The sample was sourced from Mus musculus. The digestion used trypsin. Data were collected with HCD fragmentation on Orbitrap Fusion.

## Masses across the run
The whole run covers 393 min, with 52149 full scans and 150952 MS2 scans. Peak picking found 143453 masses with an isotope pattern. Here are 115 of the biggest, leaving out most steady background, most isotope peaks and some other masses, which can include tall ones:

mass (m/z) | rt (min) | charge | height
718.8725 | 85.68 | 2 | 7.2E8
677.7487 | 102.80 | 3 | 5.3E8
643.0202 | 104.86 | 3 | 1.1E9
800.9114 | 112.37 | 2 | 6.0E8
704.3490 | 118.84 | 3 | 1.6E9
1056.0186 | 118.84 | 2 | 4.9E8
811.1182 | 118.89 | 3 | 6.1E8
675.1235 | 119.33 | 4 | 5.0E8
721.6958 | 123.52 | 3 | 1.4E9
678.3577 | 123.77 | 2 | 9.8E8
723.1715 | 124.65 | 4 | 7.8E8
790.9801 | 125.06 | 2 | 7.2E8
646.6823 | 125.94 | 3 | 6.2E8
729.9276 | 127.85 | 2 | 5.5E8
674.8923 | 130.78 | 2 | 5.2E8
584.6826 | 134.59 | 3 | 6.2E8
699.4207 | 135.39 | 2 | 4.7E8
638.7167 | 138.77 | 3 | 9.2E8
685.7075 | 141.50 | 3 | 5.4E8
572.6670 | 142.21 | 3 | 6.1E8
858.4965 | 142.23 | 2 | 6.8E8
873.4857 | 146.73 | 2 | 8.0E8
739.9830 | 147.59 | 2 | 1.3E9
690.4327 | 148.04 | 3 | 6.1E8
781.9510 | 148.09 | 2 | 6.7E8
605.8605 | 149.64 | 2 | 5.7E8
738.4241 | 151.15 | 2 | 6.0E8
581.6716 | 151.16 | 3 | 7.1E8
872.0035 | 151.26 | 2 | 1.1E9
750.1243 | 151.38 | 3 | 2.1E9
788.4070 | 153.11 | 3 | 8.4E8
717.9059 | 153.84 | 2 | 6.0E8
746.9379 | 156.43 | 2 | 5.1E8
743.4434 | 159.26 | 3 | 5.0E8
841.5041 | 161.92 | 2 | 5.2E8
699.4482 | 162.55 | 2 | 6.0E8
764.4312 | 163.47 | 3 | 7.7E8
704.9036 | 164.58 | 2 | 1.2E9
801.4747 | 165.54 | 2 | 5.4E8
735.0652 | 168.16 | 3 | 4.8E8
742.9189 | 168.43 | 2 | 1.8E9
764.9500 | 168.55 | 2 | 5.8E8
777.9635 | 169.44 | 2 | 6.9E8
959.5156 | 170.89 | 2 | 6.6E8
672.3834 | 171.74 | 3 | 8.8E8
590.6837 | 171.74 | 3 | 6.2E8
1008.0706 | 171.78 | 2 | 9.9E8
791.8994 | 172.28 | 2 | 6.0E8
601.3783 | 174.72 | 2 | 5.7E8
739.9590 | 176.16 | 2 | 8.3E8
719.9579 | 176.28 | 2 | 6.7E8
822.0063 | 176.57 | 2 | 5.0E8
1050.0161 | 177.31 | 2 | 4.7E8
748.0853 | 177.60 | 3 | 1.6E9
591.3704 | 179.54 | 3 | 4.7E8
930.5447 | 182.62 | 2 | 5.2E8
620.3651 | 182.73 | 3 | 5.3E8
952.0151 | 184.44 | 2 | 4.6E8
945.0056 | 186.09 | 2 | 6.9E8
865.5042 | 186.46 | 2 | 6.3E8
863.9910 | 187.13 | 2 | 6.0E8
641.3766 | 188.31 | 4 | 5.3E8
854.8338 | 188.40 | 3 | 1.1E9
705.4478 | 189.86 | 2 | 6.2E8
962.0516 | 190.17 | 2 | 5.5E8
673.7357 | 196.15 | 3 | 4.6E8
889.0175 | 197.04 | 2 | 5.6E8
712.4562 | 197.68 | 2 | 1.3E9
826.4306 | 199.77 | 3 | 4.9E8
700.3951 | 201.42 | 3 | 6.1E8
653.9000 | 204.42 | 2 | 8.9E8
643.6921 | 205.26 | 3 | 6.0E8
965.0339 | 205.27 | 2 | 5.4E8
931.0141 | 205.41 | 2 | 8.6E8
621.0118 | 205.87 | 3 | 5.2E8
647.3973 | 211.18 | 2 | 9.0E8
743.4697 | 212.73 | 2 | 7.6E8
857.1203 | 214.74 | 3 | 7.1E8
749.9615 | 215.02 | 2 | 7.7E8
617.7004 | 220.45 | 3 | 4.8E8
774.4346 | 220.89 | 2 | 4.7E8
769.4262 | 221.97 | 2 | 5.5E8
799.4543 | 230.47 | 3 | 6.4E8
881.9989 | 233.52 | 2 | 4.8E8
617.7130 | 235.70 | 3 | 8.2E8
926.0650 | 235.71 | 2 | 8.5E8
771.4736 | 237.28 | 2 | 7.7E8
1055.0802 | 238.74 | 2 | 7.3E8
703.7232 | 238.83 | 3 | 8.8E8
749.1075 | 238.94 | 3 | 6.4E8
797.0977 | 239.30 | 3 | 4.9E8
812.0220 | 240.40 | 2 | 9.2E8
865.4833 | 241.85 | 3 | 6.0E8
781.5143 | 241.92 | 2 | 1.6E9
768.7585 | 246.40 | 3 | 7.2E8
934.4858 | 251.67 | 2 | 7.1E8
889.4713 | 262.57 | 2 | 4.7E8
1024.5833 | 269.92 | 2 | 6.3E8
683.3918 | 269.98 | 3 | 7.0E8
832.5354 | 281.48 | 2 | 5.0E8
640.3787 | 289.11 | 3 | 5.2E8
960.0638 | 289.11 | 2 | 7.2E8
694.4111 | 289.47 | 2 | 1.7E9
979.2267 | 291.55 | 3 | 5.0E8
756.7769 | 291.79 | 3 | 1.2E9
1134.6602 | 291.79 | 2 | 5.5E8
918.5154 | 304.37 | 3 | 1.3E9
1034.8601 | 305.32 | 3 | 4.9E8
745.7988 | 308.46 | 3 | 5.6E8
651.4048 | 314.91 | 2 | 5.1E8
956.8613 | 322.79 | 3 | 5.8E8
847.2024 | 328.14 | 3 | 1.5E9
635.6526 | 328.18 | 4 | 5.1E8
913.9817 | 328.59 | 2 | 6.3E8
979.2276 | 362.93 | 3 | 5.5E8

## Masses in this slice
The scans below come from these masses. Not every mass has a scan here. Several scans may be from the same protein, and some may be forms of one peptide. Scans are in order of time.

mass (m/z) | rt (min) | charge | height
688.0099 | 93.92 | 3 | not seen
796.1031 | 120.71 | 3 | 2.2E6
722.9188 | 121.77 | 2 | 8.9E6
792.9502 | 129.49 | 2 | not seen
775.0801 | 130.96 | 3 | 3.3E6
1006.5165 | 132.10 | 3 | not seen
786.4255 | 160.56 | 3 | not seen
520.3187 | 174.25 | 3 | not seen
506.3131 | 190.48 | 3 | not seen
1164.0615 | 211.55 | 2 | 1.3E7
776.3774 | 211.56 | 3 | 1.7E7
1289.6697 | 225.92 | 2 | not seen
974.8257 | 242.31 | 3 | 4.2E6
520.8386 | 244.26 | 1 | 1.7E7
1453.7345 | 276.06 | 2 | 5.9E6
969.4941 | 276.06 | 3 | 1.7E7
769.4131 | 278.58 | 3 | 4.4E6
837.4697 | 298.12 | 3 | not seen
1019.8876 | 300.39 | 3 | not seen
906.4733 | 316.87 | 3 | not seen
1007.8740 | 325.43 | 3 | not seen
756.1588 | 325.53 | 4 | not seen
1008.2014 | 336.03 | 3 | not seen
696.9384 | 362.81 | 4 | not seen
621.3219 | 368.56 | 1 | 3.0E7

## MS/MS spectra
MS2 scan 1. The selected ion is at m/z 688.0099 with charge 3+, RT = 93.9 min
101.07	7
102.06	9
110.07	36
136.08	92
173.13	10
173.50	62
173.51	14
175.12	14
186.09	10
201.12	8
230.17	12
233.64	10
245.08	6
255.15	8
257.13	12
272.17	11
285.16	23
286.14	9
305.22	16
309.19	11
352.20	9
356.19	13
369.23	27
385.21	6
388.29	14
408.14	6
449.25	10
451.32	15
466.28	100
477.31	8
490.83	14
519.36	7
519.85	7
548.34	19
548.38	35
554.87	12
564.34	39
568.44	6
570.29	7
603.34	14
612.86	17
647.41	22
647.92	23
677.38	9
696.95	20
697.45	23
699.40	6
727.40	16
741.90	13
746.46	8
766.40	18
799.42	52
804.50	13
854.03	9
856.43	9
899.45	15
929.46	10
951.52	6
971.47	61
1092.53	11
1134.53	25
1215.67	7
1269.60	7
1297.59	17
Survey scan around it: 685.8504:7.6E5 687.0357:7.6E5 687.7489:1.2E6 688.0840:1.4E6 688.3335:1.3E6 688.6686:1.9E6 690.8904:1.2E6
Interpretation: DK(+304.21)K(+304.21)DEEEDMSLD
Confidence in the match: 0.75
From: Proteasomal ubiquitin receptor ADRM1 (Adrm1, Q9JKV1), if the peptide is right
Fragment assignments:
mz,ion
102.06,E immonium
305.22,intact tag
490.83,b3^2
548.34,b2
612.86,b5^2
677.38,b6^2
741.90,b7^2
799.42,b8^2
899.45,b10-H2O^2

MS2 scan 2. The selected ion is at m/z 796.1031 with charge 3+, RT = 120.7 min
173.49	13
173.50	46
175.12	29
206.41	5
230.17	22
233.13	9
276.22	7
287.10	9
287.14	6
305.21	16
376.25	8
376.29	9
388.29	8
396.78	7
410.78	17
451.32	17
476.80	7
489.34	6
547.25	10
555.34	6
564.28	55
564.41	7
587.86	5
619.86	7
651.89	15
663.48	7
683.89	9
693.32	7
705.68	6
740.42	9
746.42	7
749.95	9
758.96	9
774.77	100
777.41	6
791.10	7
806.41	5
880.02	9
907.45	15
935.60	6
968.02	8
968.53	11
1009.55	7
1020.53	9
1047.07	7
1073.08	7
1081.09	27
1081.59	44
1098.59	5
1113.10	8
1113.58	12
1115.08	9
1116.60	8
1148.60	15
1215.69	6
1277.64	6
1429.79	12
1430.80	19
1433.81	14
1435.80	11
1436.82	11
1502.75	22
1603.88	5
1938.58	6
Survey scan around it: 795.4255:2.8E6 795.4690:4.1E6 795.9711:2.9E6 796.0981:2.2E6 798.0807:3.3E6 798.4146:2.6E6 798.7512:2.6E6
Interpretation: (+304.21)-M(+15.99)K(+304.21)PQEQLTLEPYER
Confidence in the match: 0.99
From: rRNA 2'-O-methyltransferase fibrillarin (Fbl, P35550)
Fragment assignments:
mz,ion
175.12,y1
287.14,y2-NH3
305.21,intact tag
547.25,y4-NH3
555.34,b4^2
564.28,y4
619.86,b5^2
683.89,b6^2
693.32,y5
740.42,b7^2
774.77,prec-CH4SO^3
806.41,y6
907.45,y7
968.02,y13^2
1020.53,y8
1148.60,y9
1277.64,y10
1502.75,y12

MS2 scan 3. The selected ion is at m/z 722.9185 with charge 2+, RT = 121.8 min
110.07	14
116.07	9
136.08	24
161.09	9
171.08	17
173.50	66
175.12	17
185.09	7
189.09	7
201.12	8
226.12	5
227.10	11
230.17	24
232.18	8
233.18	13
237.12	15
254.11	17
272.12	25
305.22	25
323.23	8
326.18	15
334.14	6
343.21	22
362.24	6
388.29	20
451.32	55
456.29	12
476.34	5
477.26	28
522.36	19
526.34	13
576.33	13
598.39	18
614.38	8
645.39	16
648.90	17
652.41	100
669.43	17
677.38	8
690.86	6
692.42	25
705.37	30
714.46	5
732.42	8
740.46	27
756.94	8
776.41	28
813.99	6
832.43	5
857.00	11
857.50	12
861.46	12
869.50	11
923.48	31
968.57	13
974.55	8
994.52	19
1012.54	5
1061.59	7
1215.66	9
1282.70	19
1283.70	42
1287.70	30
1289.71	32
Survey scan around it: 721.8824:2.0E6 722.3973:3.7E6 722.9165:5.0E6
Interpretation: (+304.21)-GDVEAFAK(+304.21)
Confidence in the match: 0.99
From: Proteasomal ubiquitin receptor ADRM1 (Adrm1, Q9JKV1)
Fragment assignments:
mz,ion
305.22,intact tag
362.24,b1
451.32,y1
477.26,b2
522.36,y2
576.33,b3
669.43,y3
677.38,a4
705.37,b4
740.46,y4
776.41,b5
869.50,y5
923.48,b6
968.57,y6
994.52,b7

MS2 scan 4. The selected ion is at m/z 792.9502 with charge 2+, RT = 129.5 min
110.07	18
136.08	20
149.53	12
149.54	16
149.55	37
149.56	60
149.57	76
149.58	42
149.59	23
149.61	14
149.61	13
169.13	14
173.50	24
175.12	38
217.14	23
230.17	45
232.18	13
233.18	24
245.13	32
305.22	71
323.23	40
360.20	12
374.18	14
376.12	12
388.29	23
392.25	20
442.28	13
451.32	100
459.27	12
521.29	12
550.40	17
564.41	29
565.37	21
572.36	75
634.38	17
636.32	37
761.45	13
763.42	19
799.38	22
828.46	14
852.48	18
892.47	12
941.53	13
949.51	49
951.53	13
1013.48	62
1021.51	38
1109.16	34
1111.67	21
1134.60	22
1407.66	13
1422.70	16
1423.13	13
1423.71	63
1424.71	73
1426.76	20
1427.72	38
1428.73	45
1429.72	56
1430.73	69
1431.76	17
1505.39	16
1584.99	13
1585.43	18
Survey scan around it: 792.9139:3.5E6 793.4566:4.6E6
Interpretation: (+304.21)-SELEEELK(+304.21)
Confidence in the match: 0.70
Competing matches: (+304.21)-SEIEEELK(+304.21), 0.20
I/L variants: identical fragment masses.
From: Tropomyosin alpha-3 chain (Tpm3, P21107) (or a close relative)
Fragment assignments for the first candidate:
mz,ion
305.22,intact tag
392.25,b1
451.32,y1
521.29,b2
564.41,y2
634.38,b3
763.42,b4
892.47,b5
951.53,y5
1021.51,b6
1134.60,b7
Probably mixed in: (+304.21)-SEDYVDIVQGR/2 at m/z 792.92, with y1 175.12, y3 360.20, y4 459.27, y5 572.36, b3 636.32, b4 799.38, y8 949.51, b6 1013.48

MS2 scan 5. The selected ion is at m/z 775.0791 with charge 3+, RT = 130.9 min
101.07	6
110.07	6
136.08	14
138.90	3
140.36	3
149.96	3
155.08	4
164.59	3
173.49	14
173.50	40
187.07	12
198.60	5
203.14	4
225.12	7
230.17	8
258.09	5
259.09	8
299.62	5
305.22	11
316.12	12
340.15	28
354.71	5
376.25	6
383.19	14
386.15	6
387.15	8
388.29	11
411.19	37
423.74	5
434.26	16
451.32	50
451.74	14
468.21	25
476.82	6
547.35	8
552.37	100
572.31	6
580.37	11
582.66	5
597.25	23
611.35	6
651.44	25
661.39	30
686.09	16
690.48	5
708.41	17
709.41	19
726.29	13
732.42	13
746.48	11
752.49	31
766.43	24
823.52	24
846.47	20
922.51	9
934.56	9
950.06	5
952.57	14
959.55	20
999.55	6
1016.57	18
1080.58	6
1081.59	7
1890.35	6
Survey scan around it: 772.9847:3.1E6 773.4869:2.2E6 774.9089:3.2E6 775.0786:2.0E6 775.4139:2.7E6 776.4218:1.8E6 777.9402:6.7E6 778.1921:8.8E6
Interpretation: (+304.21)-ELGQNLGPC(+57.02)QGVGEEK(+304.21)
Confidence in the match: 0.99
From: Amyloid beta precursor protein binding family B member 2 (Apbb2, Q9DBR4)
Fragment assignments:
mz,ion
101.07,Q immonium
305.22,intact tag
316.12,internal GEE
386.15,internal PC(+57.02)Q
434.26,b1
451.32,y1
547.35,b2
580.37,y2
709.41,y3
732.42,b4
766.43,y4
846.47,b5
922.51,y6
959.55,b6
999.55,b7-NH3
1016.57,b7

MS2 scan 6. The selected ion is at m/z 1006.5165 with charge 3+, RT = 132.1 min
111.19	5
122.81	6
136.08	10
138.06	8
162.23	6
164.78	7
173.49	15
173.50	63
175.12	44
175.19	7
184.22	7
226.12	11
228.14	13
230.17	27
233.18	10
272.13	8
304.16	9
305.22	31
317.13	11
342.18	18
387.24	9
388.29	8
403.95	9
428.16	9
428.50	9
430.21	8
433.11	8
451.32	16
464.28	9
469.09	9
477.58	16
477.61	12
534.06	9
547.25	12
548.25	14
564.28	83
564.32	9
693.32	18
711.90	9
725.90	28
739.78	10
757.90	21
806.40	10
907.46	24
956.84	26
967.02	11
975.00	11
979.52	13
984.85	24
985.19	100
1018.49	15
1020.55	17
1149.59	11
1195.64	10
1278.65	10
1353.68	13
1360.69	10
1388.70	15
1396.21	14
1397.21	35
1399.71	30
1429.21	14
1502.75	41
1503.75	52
Compared with scan 2, this peptide measures about 631.24 Da heavier. Recurring here: scan 2's y1, y4, y5, y6, y7 and y8.
Interpretation: (+304.21)-MQQENM(+15.99)K(+304.21)PQEQ(+0.98)LTLEPYER
Confidence in the match: 0.50
Competing matches: (+304.21)-MQQENM(+15.99)K(+304.21)PQEQLTLEPYER picked at isotope +1, 0.35; (+304.21)-M(+15.99)QQENMK(+304.21)PQEQ(+0.98)LTLEPYER, 0.10
From: rRNA 2'-O-methyltransferase fibrillarin (Fbl, P35550)
Fragment assignments for the first candidate:
mz,ion
136.08,Y immonium
175.12,y1
304.16,y2
305.22,intact tag
547.25,y4-NH3
564.28,y4
564.32,b2
693.32,y5
757.90,b7^2
806.40,y6
907.46,y7
985.19,prec-CH4SO^3
1018.49,b6-CH4SO
1020.55,y8
1149.59,y9
1278.65,y10
1388.70,y11-H2O
1503.75,y12

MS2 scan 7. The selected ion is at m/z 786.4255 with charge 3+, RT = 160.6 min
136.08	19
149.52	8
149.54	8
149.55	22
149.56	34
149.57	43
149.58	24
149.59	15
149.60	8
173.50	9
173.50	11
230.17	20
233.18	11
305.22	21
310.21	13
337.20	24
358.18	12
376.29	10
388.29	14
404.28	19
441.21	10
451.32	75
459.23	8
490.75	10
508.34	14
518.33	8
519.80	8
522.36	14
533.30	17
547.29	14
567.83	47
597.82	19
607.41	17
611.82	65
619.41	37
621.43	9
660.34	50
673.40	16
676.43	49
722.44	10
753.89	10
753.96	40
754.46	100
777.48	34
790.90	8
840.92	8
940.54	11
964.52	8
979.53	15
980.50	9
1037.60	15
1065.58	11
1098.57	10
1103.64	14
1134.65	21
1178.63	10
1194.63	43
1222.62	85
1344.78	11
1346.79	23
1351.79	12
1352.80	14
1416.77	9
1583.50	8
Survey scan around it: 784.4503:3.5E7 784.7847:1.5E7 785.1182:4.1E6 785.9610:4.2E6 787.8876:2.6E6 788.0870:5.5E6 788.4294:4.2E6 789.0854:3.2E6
Interpretation: unknown

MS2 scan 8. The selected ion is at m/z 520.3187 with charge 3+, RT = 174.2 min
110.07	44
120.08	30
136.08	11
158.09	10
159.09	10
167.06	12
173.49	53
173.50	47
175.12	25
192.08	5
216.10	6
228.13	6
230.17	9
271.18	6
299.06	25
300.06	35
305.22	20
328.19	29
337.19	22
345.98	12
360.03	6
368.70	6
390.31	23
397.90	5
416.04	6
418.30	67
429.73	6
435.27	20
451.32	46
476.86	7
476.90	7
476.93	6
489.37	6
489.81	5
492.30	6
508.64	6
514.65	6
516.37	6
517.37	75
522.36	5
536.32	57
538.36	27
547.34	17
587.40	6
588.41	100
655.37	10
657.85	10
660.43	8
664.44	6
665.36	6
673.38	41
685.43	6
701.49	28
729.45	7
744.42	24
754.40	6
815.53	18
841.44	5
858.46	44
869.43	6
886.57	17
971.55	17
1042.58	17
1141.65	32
Interpretation: (+304.21)-IVALNAHTFLR
Confidence in the match: 0.99
From: rRNA 2'-O-methyltransferase fibrillarin (Fbl, P35550) (or a close relative)
Fragment assignments:
mz,ion
110.07,H immonium
120.08,F immonium
158.09,y1-NH3
175.12,y1
228.13,internal LN
271.18,y2-NH3
305.22,intact tag
328.19,y5-H2O^2
337.19,y5^2
390.31,a1
418.30,b1
429.73,y7^2
435.27,y3
489.37,a2
514.65,prec-NH3^3
517.37,b2
536.32,y4
588.41,b3
655.37,y5-H2O
673.38,y5
701.49,b4
744.42,y6
815.53,b5
841.44,y7-NH3
858.46,y7
886.57,b6
971.55,y8
1042.58,y9
1141.65,y10

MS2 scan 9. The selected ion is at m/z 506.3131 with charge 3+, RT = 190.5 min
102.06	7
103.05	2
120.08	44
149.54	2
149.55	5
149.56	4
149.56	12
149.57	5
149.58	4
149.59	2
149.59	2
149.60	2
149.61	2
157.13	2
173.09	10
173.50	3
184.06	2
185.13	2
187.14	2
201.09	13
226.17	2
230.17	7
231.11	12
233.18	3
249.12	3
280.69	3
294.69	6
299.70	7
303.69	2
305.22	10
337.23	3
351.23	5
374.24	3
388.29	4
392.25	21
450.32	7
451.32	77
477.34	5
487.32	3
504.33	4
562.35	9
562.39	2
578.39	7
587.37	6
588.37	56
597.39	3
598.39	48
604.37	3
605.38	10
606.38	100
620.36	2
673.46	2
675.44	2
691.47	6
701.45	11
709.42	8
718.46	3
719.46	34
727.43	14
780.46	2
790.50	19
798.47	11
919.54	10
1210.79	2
Interpretation: (+304.21)-SLTIAEFK(+304.21)
Confidence in the match: 0.99
From: Tubulin-folding cofactor B (Tbcb, Q9D1E6)
Fragment assignments:
mz,ion
102.06,E immonium
120.08,F immonium
157.13,internal IA-CO
173.09,internal AE-CO
185.13,internal IA
201.09,internal AE
226.17,y1^2
299.70,y2^2
305.22,intact tag
392.25,b1
451.32,y1
477.34,a2
487.32,b2-H2O
578.39,a3
588.37,b3-H2O
598.39,y2
606.38,b3
691.47,a4
701.45,b4-H2O
709.42,y3-H2O
719.46,b4
727.43,y3
780.46,y4-H2O
790.50,b5
798.47,y4
919.54,b6

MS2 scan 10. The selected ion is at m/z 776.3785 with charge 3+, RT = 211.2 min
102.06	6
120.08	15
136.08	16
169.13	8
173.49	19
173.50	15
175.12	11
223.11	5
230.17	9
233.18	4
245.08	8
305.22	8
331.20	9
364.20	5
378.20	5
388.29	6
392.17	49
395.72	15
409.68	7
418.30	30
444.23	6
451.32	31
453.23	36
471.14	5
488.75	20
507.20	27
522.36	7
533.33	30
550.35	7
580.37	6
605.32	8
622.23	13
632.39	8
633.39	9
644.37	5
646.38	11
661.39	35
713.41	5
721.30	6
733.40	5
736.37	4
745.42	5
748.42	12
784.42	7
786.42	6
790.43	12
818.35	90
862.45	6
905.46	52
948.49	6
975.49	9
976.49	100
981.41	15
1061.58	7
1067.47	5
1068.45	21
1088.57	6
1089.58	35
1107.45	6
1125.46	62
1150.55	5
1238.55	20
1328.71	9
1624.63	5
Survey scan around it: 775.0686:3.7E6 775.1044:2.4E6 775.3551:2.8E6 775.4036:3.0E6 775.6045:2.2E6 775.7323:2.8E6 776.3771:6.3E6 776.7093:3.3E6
Interpretation: (+304.21)-LDQEDALLGSYPVDDGC(+57.02)R
Confidence in the match: 0.99
From: Tubulin-folding cofactor B (Tbcb, Q9D1E6)
Fragment assignments:
mz,ion
102.06,E immonium
136.08,Y immonium
175.12,y1
245.08,internal ED
305.22,intact tag
392.17,y3
409.68,y7^2
418.30,b1
507.20,y4
533.33,b2
622.23,y5
633.39,a3
661.39,b3
721.30,y6
790.43,b4
818.35,y7
905.46,b5
948.49,a6
976.49,b6
981.41,y8
1061.58,a7
1068.45,y9
1089.58,b7
1107.45,y10-H2O
1125.46,y10
1238.55,y11
1328.71,b10-H2O

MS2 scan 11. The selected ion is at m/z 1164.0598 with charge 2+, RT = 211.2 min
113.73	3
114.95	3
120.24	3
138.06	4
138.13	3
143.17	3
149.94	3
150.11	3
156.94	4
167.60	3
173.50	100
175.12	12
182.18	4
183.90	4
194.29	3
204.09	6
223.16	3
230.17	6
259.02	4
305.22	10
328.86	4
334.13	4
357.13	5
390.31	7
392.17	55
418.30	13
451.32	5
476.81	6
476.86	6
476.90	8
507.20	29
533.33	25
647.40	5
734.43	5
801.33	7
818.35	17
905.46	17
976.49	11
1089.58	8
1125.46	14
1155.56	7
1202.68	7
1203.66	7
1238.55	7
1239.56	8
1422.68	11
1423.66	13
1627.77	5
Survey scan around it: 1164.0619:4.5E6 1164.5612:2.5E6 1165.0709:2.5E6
Same neutral mass as scan 10, in a different charge state and at about the same time. Shared peaks include that scan's b6, b7, y1, y3, y4, y7, y10 and y11.
Interpretation: (+304.21)-LDQEDALLGSYPVDDGC(+57.02)R
Confidence in the match: 0.99
From: Tubulin-folding cofactor B (Tbcb, Q9D1E6)
Fragment assignments:
mz,ion
175.12,y1
305.22,intact tag
390.31,a1
392.17,y3
418.30,b1
507.20,y4
533.33,b2
801.33,y7-NH3
818.35,y7
905.46,b5
976.49,b6
1089.58,b7
1125.46,y10
1155.56,prec-NH3^2
1202.68,b8
1238.55,y11
1239.56,y11+i
1422.68,y13

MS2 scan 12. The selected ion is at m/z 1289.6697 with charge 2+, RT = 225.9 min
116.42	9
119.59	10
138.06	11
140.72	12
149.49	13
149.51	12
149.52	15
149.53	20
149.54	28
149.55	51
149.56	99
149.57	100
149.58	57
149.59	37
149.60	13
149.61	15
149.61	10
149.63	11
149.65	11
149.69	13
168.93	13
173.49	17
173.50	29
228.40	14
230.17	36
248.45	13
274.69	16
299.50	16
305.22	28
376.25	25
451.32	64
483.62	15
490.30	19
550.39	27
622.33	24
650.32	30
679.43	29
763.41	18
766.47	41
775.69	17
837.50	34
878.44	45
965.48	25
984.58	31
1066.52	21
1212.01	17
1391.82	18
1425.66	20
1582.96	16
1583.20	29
Interpretation: (+304.21)-ANC(+57.02)IDSTASAEAVFASEVK(+304.21)
Confidence in the match: 0.99
From: rRNA 2'-O-methyltransferase fibrillarin (Fbl, P35550)
Fragment assignments:
mz,ion
305.22,intact tag
376.25,b1
451.32,y1
490.30,b2
550.39,y2
622.33,a3
650.32,b3
679.43,y3
763.41,b4
766.47,y4
837.50,y5
878.44,b5
965.48,b6
984.58,y6
1066.52,b7

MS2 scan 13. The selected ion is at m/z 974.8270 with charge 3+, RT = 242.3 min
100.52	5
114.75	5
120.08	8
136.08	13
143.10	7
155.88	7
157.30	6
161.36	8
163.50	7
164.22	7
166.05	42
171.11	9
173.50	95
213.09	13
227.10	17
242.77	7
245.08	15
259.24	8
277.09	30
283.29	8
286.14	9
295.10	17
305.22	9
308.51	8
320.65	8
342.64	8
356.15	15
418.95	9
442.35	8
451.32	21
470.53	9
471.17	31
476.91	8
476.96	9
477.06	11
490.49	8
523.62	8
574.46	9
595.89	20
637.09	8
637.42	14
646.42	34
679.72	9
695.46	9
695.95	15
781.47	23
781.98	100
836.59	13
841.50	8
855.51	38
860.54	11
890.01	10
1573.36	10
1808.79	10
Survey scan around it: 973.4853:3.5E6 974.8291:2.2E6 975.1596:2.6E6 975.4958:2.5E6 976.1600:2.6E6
Interpretation: (+304.21)-VK(+304.21)PSAVTVGDFPEEDYGLDEM(+15.99)
Confidence in the match: 0.90
From: Tubulin-folding cofactor B (Tbcb, Q9D1E6)
Fragment assignments:
mz,ion
120.08,F immonium
136.08,Y immonium
166.05,y1
171.11,internal AV
227.10,internal PE
245.08,internal ED
277.09,y2-H2O
286.14,internal GLD
295.10,y2
305.22,intact tag
356.15,internal PEE
471.17,internal PEED
595.89,b6^2
637.42,b7-H2O^2
646.42,b7^2
695.95,b8^2
781.98,b10^2
836.59,b2
855.51,b11^2

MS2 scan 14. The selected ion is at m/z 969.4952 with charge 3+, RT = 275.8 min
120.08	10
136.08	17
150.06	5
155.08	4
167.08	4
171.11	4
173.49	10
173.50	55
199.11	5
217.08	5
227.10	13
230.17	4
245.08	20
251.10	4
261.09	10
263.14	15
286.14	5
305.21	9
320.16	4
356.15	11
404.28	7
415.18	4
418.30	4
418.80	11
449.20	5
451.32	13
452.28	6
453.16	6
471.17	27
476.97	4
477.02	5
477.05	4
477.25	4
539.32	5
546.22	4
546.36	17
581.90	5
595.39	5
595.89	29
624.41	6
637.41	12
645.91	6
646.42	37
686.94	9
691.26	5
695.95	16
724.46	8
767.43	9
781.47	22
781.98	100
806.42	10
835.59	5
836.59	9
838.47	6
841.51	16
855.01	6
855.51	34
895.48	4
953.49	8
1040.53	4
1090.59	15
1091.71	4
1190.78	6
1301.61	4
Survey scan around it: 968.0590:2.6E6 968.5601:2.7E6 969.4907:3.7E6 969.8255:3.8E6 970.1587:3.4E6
Relative to scan 13, this peptide measures about 16.00 Da lighter. Recurring here: scan 13's b2, b6^2, b7^2, b8^2, b10^2 and b11^2. Shifted by that mass: scan 13's y1 to 150.06.
Interpretation: (+304.21)-VK(+304.21)PSAVTVGDFPEEDYGLDEM
Confidence in the match: 0.99
From: Tubulin-folding cofactor B (Tbcb, Q9D1E6)
Fragment assignments:
mz,ion
120.08,F immonium
136.08,Y immonium
150.06,y1
171.11,internal AV
199.11,internal PE-CO
217.08,internal ED-CO
227.10,internal PE
245.08,internal ED
261.09,y2-H2O
286.14,internal GLD
305.21,intact tag
356.15,internal PEE
404.28,b1
415.18,internal GLDE
418.80,b2^2
449.20,internal DYGL
471.17,internal PEED
546.22,y5-H2O
546.36,b5^2
595.89,b6^2
637.41,b7-H2O^2
646.42,b7^2
686.94,b8-H2O^2
691.26,internal PEEDYG
695.95,b8^2
724.46,b9^2
781.98,b10^2
836.59,b2
855.51,b11^2
1090.59,b15^2
1091.71,b5
1190.78,b6

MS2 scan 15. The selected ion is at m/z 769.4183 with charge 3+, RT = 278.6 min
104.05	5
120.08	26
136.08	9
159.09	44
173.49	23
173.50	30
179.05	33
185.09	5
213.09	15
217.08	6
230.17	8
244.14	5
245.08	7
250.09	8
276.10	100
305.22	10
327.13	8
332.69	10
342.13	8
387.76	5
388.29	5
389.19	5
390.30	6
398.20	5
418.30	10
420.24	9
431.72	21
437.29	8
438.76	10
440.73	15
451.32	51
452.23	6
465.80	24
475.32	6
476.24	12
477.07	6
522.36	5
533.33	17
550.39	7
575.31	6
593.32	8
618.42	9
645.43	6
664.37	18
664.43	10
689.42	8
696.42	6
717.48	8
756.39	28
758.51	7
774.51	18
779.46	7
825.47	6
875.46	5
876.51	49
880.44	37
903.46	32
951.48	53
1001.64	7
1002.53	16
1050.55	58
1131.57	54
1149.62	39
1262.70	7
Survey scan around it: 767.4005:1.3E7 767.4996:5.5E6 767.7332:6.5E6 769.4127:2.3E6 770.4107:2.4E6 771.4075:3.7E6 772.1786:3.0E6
Interpretation: no confident match

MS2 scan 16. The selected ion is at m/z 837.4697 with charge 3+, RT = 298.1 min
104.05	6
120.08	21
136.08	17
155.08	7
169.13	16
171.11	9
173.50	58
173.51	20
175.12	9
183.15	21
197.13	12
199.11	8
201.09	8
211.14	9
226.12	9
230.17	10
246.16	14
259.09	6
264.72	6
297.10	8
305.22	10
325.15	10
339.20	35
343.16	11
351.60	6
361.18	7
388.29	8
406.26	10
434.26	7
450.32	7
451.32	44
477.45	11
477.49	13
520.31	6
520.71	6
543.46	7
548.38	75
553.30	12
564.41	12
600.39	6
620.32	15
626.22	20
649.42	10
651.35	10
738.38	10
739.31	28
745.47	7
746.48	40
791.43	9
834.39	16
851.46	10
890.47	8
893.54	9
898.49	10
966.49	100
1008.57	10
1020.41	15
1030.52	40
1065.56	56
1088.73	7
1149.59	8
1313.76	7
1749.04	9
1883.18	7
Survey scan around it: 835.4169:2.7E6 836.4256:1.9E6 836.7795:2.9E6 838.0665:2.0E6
Interpretation: (+304.21)-TNMSLDVPLQVDFPTPK(+304.21)
Confidence in the match: 0.99
From: Amyloid beta precursor protein binding family B member 2 (Apbb2, Q9DBR4)
Fragment assignments:
mz,ion
104.05,M immonium
120.08,F immonium
169.13,internal VP-CO
171.11,internal PT-CO
183.15,internal PL-CO
197.13,internal VP
199.11,internal PT
211.14,internal PL
305.22,intact tag
339.20,internal PLQ
343.16,internal QVD
406.26,b1
451.32,y1
520.31,b2
548.38,y2
553.30,internal PLQVD
649.42,y3
651.35,b3
738.38,b4
746.48,y4
851.46,b5
893.54,y5
966.49,b6
1008.57,y6
1065.56,b7

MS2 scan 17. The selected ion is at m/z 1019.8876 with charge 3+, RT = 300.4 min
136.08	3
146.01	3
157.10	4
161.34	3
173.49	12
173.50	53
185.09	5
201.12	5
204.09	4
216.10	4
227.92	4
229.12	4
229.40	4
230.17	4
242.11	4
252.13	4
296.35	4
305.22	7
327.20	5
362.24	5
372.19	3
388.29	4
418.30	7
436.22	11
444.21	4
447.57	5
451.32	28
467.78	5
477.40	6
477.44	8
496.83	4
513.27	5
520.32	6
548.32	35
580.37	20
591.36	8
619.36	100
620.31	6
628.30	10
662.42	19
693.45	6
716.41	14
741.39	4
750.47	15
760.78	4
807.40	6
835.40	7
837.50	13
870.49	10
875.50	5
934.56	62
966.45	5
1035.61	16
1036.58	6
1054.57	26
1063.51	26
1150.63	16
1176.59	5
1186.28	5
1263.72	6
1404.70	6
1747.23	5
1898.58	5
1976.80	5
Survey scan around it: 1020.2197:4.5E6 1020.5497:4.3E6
Interpretation: (+304.21)-GWAPPGPSPSSGALDLLDTPSGLEK(+304.21)
Confidence in the match: 0.99
From: Zinc finger MYM-type protein 3 (Zmym3, Q9JLM4)
Fragment assignments:
mz,ion
157.10,internal PS-CO
185.09,internal PS
201.12,internal LD-CO
216.10,internal SGA
229.12,internal LD
242.11,internal GPS
252.13,internal PPG
305.22,intact tag
362.24,b1
436.22,internal PPGPS
451.32,y1
467.78,y6^2
513.27,internal PSSGAL
520.32,a2
548.32,b2
580.37,y2
591.36,a3
619.36,b3
693.45,y3
716.41,b4
750.47,y4
837.50,y5
870.49,b6
934.56,y6
1035.61,y7
1054.57,b8
1150.63,y8
1263.72,y9

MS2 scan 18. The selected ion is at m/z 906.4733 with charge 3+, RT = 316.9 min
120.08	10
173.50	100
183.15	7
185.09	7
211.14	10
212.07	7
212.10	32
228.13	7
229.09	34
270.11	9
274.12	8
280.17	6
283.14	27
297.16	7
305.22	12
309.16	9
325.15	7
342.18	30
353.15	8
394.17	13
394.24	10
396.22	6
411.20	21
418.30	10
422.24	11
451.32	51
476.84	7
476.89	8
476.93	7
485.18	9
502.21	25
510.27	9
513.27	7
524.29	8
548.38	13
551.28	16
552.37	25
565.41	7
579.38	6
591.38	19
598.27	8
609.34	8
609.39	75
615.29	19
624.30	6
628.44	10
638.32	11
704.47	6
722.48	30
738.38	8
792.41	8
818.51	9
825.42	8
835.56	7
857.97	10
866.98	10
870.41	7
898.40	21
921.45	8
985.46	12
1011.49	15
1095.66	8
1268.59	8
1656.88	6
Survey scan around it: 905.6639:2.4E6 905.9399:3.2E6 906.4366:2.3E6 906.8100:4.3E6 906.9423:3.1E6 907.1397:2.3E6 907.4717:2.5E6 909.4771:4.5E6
Interpretation: NNLC(+57.02)LPIC(+57.02)PPNIESMEILGTK(+304.21)
Confidence in the match: 0.99
From: Lymphocyte antigen 6A-2/6E-1 (Ly6a, P05533)
Fragment assignments:
mz,ion
183.15,internal LP-CO
211.14,internal LP
212.07,b2-NH3
212.10,internal PN
228.13,internal NL
229.09,b2
274.12,internal LC(+57.02)
305.22,intact tag
309.16,internal PPN
325.15,b3-NH3
342.18,b3
422.24,internal PPNI
451.32,y1
485.18,b4-NH3
502.21,b4
551.28,internal PPNIE
552.37,y2
591.38,y3-H2O
598.27,b5-NH3
609.39,y3
615.29,b5
638.32,internal PPNIES
704.47,y4-H2O
722.48,y4
835.56,y5
857.97,y13-H2O^2
866.98,y13^2
985.46,b8

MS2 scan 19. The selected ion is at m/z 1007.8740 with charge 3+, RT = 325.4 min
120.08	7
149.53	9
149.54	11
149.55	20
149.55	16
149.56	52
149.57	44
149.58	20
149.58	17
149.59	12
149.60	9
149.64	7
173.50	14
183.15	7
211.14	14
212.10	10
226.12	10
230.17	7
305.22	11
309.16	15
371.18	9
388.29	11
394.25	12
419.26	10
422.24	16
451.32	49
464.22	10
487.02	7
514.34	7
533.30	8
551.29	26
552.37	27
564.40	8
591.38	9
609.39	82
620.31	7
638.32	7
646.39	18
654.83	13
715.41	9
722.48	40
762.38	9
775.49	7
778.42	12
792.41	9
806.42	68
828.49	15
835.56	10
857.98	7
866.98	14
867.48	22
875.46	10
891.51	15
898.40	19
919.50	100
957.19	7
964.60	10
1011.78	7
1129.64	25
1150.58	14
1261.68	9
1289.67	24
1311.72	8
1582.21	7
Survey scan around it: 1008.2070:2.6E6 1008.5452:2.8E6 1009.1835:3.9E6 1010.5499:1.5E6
Against scan 18, the neutral mass is about 304.20 Da heavier. Shared peaks include scan 18's y1, y2, y3, y4, y5 and y13^2. Shifted by that mass: scan 18's b2 to 533.30, b3 to 646.39, b4 to 806.42, b5 to 919.50, b8 to 1289.67.
Interpretation: (+304.21)-NNLC(+57.02)LPIC(+57.02)PPNIESMEILGTK(+304.21)
Confidence in the match: 0.99
From: Lymphocyte antigen 6A-2/6E-1 (Ly6a, P05533)
Fragment assignments:
mz,ion
183.15,internal LP-CO
211.14,internal LP
212.10,internal PN
305.22,intact tag
309.16,internal PPN
371.18,internal C(+57.02)LP
419.26,b1
422.24,internal PPNI
451.32,y1
533.30,b2
551.29,internal PPNIE
552.37,y2
591.38,y3-H2O
609.39,y3
638.32,internal PPNIES
646.39,b3
722.48,y4
778.42,a4
806.42,b4
835.56,y5
857.98,y13-H2O^2
866.98,y13^2
867.48,y13^2+i
891.51,a5
919.50,b5
964.60,y6
1129.64,b7
1261.68,a8
1289.67,b8
1311.72,y9

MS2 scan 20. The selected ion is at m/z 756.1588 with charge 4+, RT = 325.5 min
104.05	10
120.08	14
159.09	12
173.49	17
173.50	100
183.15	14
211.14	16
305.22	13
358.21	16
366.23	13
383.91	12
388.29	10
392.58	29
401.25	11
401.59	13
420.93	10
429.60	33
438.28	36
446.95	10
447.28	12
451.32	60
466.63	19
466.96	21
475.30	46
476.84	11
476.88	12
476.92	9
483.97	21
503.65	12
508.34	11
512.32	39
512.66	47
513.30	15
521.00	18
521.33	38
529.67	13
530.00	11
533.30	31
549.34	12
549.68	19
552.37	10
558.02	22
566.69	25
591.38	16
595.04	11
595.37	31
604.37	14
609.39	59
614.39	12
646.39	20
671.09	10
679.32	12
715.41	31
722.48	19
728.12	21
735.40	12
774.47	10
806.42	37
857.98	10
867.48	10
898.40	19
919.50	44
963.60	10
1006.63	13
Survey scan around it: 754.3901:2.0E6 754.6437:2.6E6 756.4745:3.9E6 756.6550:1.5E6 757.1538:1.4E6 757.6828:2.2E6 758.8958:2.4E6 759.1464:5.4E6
Same neutral mass as scan 19, at another charge and at about the same time. Recurring here: that scan's b2, b3, b4, b5, y1, y2, y3 and y4.
Interpretation: (+304.21)-NNLC(+57.02)LPIC(+57.02)PPNIESMEILGTK(+304.21)
Confidence in the match: 0.90
From: Lymphocyte antigen 6A-2/6E-1 (Ly6a, P05533)
Fragment assignments:
mz,ion
104.05,M immonium
305.22,intact tag
451.32,y1
533.30,b2
552.37,y2
591.38,y3-H2O
609.39,y3
646.39,b3
679.32,internal PIC(+57.02)PPN
722.48,y4
806.42,b4
857.98,y13-H2O^2
919.50,b5

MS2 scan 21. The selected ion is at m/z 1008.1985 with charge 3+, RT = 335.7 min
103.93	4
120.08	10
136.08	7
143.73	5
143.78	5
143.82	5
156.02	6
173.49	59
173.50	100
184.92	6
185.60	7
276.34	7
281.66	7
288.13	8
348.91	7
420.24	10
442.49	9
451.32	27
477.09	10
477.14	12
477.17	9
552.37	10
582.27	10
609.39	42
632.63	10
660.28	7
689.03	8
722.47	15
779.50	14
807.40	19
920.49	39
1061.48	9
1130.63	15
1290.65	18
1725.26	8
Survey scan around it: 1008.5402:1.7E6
Relative to scan 20, the neutral mass is about 0.97 Da heavier. Recurring here: scan 20's y1, y2, y3 and y4. Shifted by that mass: scan 20's b4 to 807.40, b5 to 920.49.
Interpretation: (+304.21)-N(+0.98)NLC(+57.02)LPIC(+57.02)PPNIESMEILGTK(+304.21)
Confidence in the match: 0.85
From: Lymphocyte antigen 6A-2/6E-1 (Ly6a, P05533)
Fragment assignments:
mz,ion
420.24,b1
451.32,y1
552.37,y2
609.39,y3
722.47,y4
807.40,b4
920.49,b5
1130.63,b7
1290.65,b8

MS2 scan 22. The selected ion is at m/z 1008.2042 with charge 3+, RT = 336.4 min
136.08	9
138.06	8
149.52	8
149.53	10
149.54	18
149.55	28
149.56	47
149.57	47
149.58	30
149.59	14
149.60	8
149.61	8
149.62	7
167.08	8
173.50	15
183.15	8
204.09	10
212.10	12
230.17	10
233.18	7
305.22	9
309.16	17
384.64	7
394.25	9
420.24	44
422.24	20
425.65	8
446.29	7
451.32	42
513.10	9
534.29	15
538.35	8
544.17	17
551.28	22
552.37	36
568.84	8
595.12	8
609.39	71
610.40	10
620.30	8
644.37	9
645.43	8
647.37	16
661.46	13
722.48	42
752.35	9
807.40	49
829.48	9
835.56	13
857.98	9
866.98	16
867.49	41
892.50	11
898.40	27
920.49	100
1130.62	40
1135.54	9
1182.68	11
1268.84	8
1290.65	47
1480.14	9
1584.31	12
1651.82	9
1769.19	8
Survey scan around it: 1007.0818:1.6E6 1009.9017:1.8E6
Same precursor as scan 21. Recurring here: that scan's b4, b5, b7, b8, y1, y2, y3 and y4.
Interpretation: (+304.21)-N(+0.98)NLC(+57.02)LPIC(+57.02)PPNIESMEILGTK(+304.21)
Confidence in the match: 0.95
From: Lymphocyte antigen 6A-2/6E-1 (Ly6a, P05533)
Fragment assignments:
mz,ion
212.10,internal PN
305.22,intact tag
309.16,internal PPN
420.24,b1
422.24,internal PPNI
451.32,y1
534.29,b2
551.28,internal PPNIE
552.37,y2
609.39,y3
647.37,b3
722.48,y4
807.40,b4
835.56,y5
857.98,y13-H2O^2
866.98,y13^2
920.49,b5
1130.62,b7
1182.68,y8
1290.65,b8

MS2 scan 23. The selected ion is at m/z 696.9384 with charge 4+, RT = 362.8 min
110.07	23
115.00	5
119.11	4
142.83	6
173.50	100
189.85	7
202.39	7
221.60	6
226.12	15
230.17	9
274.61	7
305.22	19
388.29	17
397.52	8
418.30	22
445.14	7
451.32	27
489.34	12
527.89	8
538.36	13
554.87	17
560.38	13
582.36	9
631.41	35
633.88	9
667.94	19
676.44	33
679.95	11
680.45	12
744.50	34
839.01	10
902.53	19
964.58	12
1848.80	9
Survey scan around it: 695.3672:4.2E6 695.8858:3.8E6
Interpretation: (+304.21)-LAAAILGGVDQIHIK(+304.21)PGAK(+304.21)
Confidence in the match: 0.99
From: rRNA 2'-O-methyltransferase fibrillarin (Fbl, P35550)
Fragment assignments:
mz,ion
110.07,H immonium
226.12,internal PGA
305.22,intact tag
418.30,b1
451.32,y1
489.34,b2
554.87,y5^2
560.38,b3
631.41,b4
676.44,y4
679.95,y7^2
680.45,y7^2+i
744.50,b5
839.01,b14^2
964.58,y13^2

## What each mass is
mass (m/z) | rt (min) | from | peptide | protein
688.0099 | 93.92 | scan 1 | DK(+304.21)K(+304.21)DEEEDMSLD (uncertain) | Adrm1, if the peptide is right
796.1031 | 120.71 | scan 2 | (+304.21)-M(+15.99)K(+304.21)PQEQLTLEPYER | Fbl
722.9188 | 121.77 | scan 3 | (+304.21)-GDVEAFAK(+304.21) | Adrm1
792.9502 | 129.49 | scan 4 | (+304.21)-SELEEELK(+304.21) (I or L uncertain) | Tpm3 (or a close relative)
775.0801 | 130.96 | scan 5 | (+304.21)-ELGQNLGPC(+57.02)QGVGEEK(+304.21) | Apbb2
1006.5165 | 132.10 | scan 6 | (+304.21)-MQQENM(+15.99)K(+304.21)PQEQ(+0.98)LTLEPYER (modification uncertain) | Fbl
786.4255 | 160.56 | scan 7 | unassigned | -
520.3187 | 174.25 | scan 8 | (+304.21)-IVALNAHTFLR | Fbl (or a close relative)
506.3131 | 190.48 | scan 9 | (+304.21)-SLTIAEFK(+304.21) | Tbcb
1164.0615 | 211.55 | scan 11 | (+304.21)-LDQEDALLGSYPVDDGC(+57.02)R | Tbcb
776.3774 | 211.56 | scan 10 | (+304.21)-LDQEDALLGSYPVDDGC(+57.02)R | Tbcb
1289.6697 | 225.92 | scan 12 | (+304.21)-ANC(+57.02)IDSTASAEAVFASEVK(+304.21) | Fbl
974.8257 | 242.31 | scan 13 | (+304.21)-VK(+304.21)PSAVTVGDFPEEDYGLDEM(+15.99) | Tbcb
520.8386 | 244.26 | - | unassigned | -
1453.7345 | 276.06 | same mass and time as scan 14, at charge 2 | (+304.21)-VK(+304.21)PSAVTVGDFPEEDYGLDEM | Tbcb
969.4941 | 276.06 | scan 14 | (+304.21)-VK(+304.21)PSAVTVGDFPEEDYGLDEM | Tbcb
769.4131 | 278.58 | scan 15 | unassigned | -
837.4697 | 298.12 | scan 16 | (+304.21)-TNMSLDVPLQVDFPTPK(+304.21) | Apbb2
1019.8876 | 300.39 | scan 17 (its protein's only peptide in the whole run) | (+304.21)-GWAPPGPSPSSGALDLLDTPSGLEK(+304.21) | Zmym3 (rests on one peptide)
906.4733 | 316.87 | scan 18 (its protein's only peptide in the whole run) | NNLC(+57.02)LPIC(+57.02)PPNIESMEILGTK(+304.21) | Ly6a (rests on one peptide)
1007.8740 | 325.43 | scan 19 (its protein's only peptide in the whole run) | (+304.21)-NNLC(+57.02)LPIC(+57.02)PPNIESMEILGTK(+304.21) | Ly6a (rests on one peptide)
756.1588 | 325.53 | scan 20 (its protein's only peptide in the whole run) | (+304.21)-NNLC(+57.02)LPIC(+57.02)PPNIESMEILGTK(+304.21) | Ly6a (rests on one peptide)
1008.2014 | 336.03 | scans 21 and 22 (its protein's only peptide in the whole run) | (+304.21)-N(+0.98)NLC(+57.02)LPIC(+57.02)PPNIESMEILGTK(+304.21) | Ly6a (rests on one peptide)
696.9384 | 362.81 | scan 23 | (+304.21)-LAAAILGGVDQIHIK(+304.21)PGAK(+304.21) | Fbl
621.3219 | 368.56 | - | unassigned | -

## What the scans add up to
- Scans 2, 6, 8, 12 and 23: 5 peptides of rRNA 2'-O-methyltransferase fibrillarin (Fbl, P35550). These scans cover residues 150-168, 251-261, 272-290 and 292-310 of its 327 residues. 1 of the peptides could also come from a close relative.
- Scans 5 and 16: 2 peptides of Amyloid beta precursor protein binding family B member 2 (Apbb2, Q9DBR4). These scans cover residues 174-189 and 569-585 of its 760 residues.
- Scans 9, 10, 11, 13 and 14: 3 peptides of Tubulin-folding cofactor B (Tbcb, Q9D1E6). These scans cover residues 31-38, 67-84 and 224-244 of its 244 residues.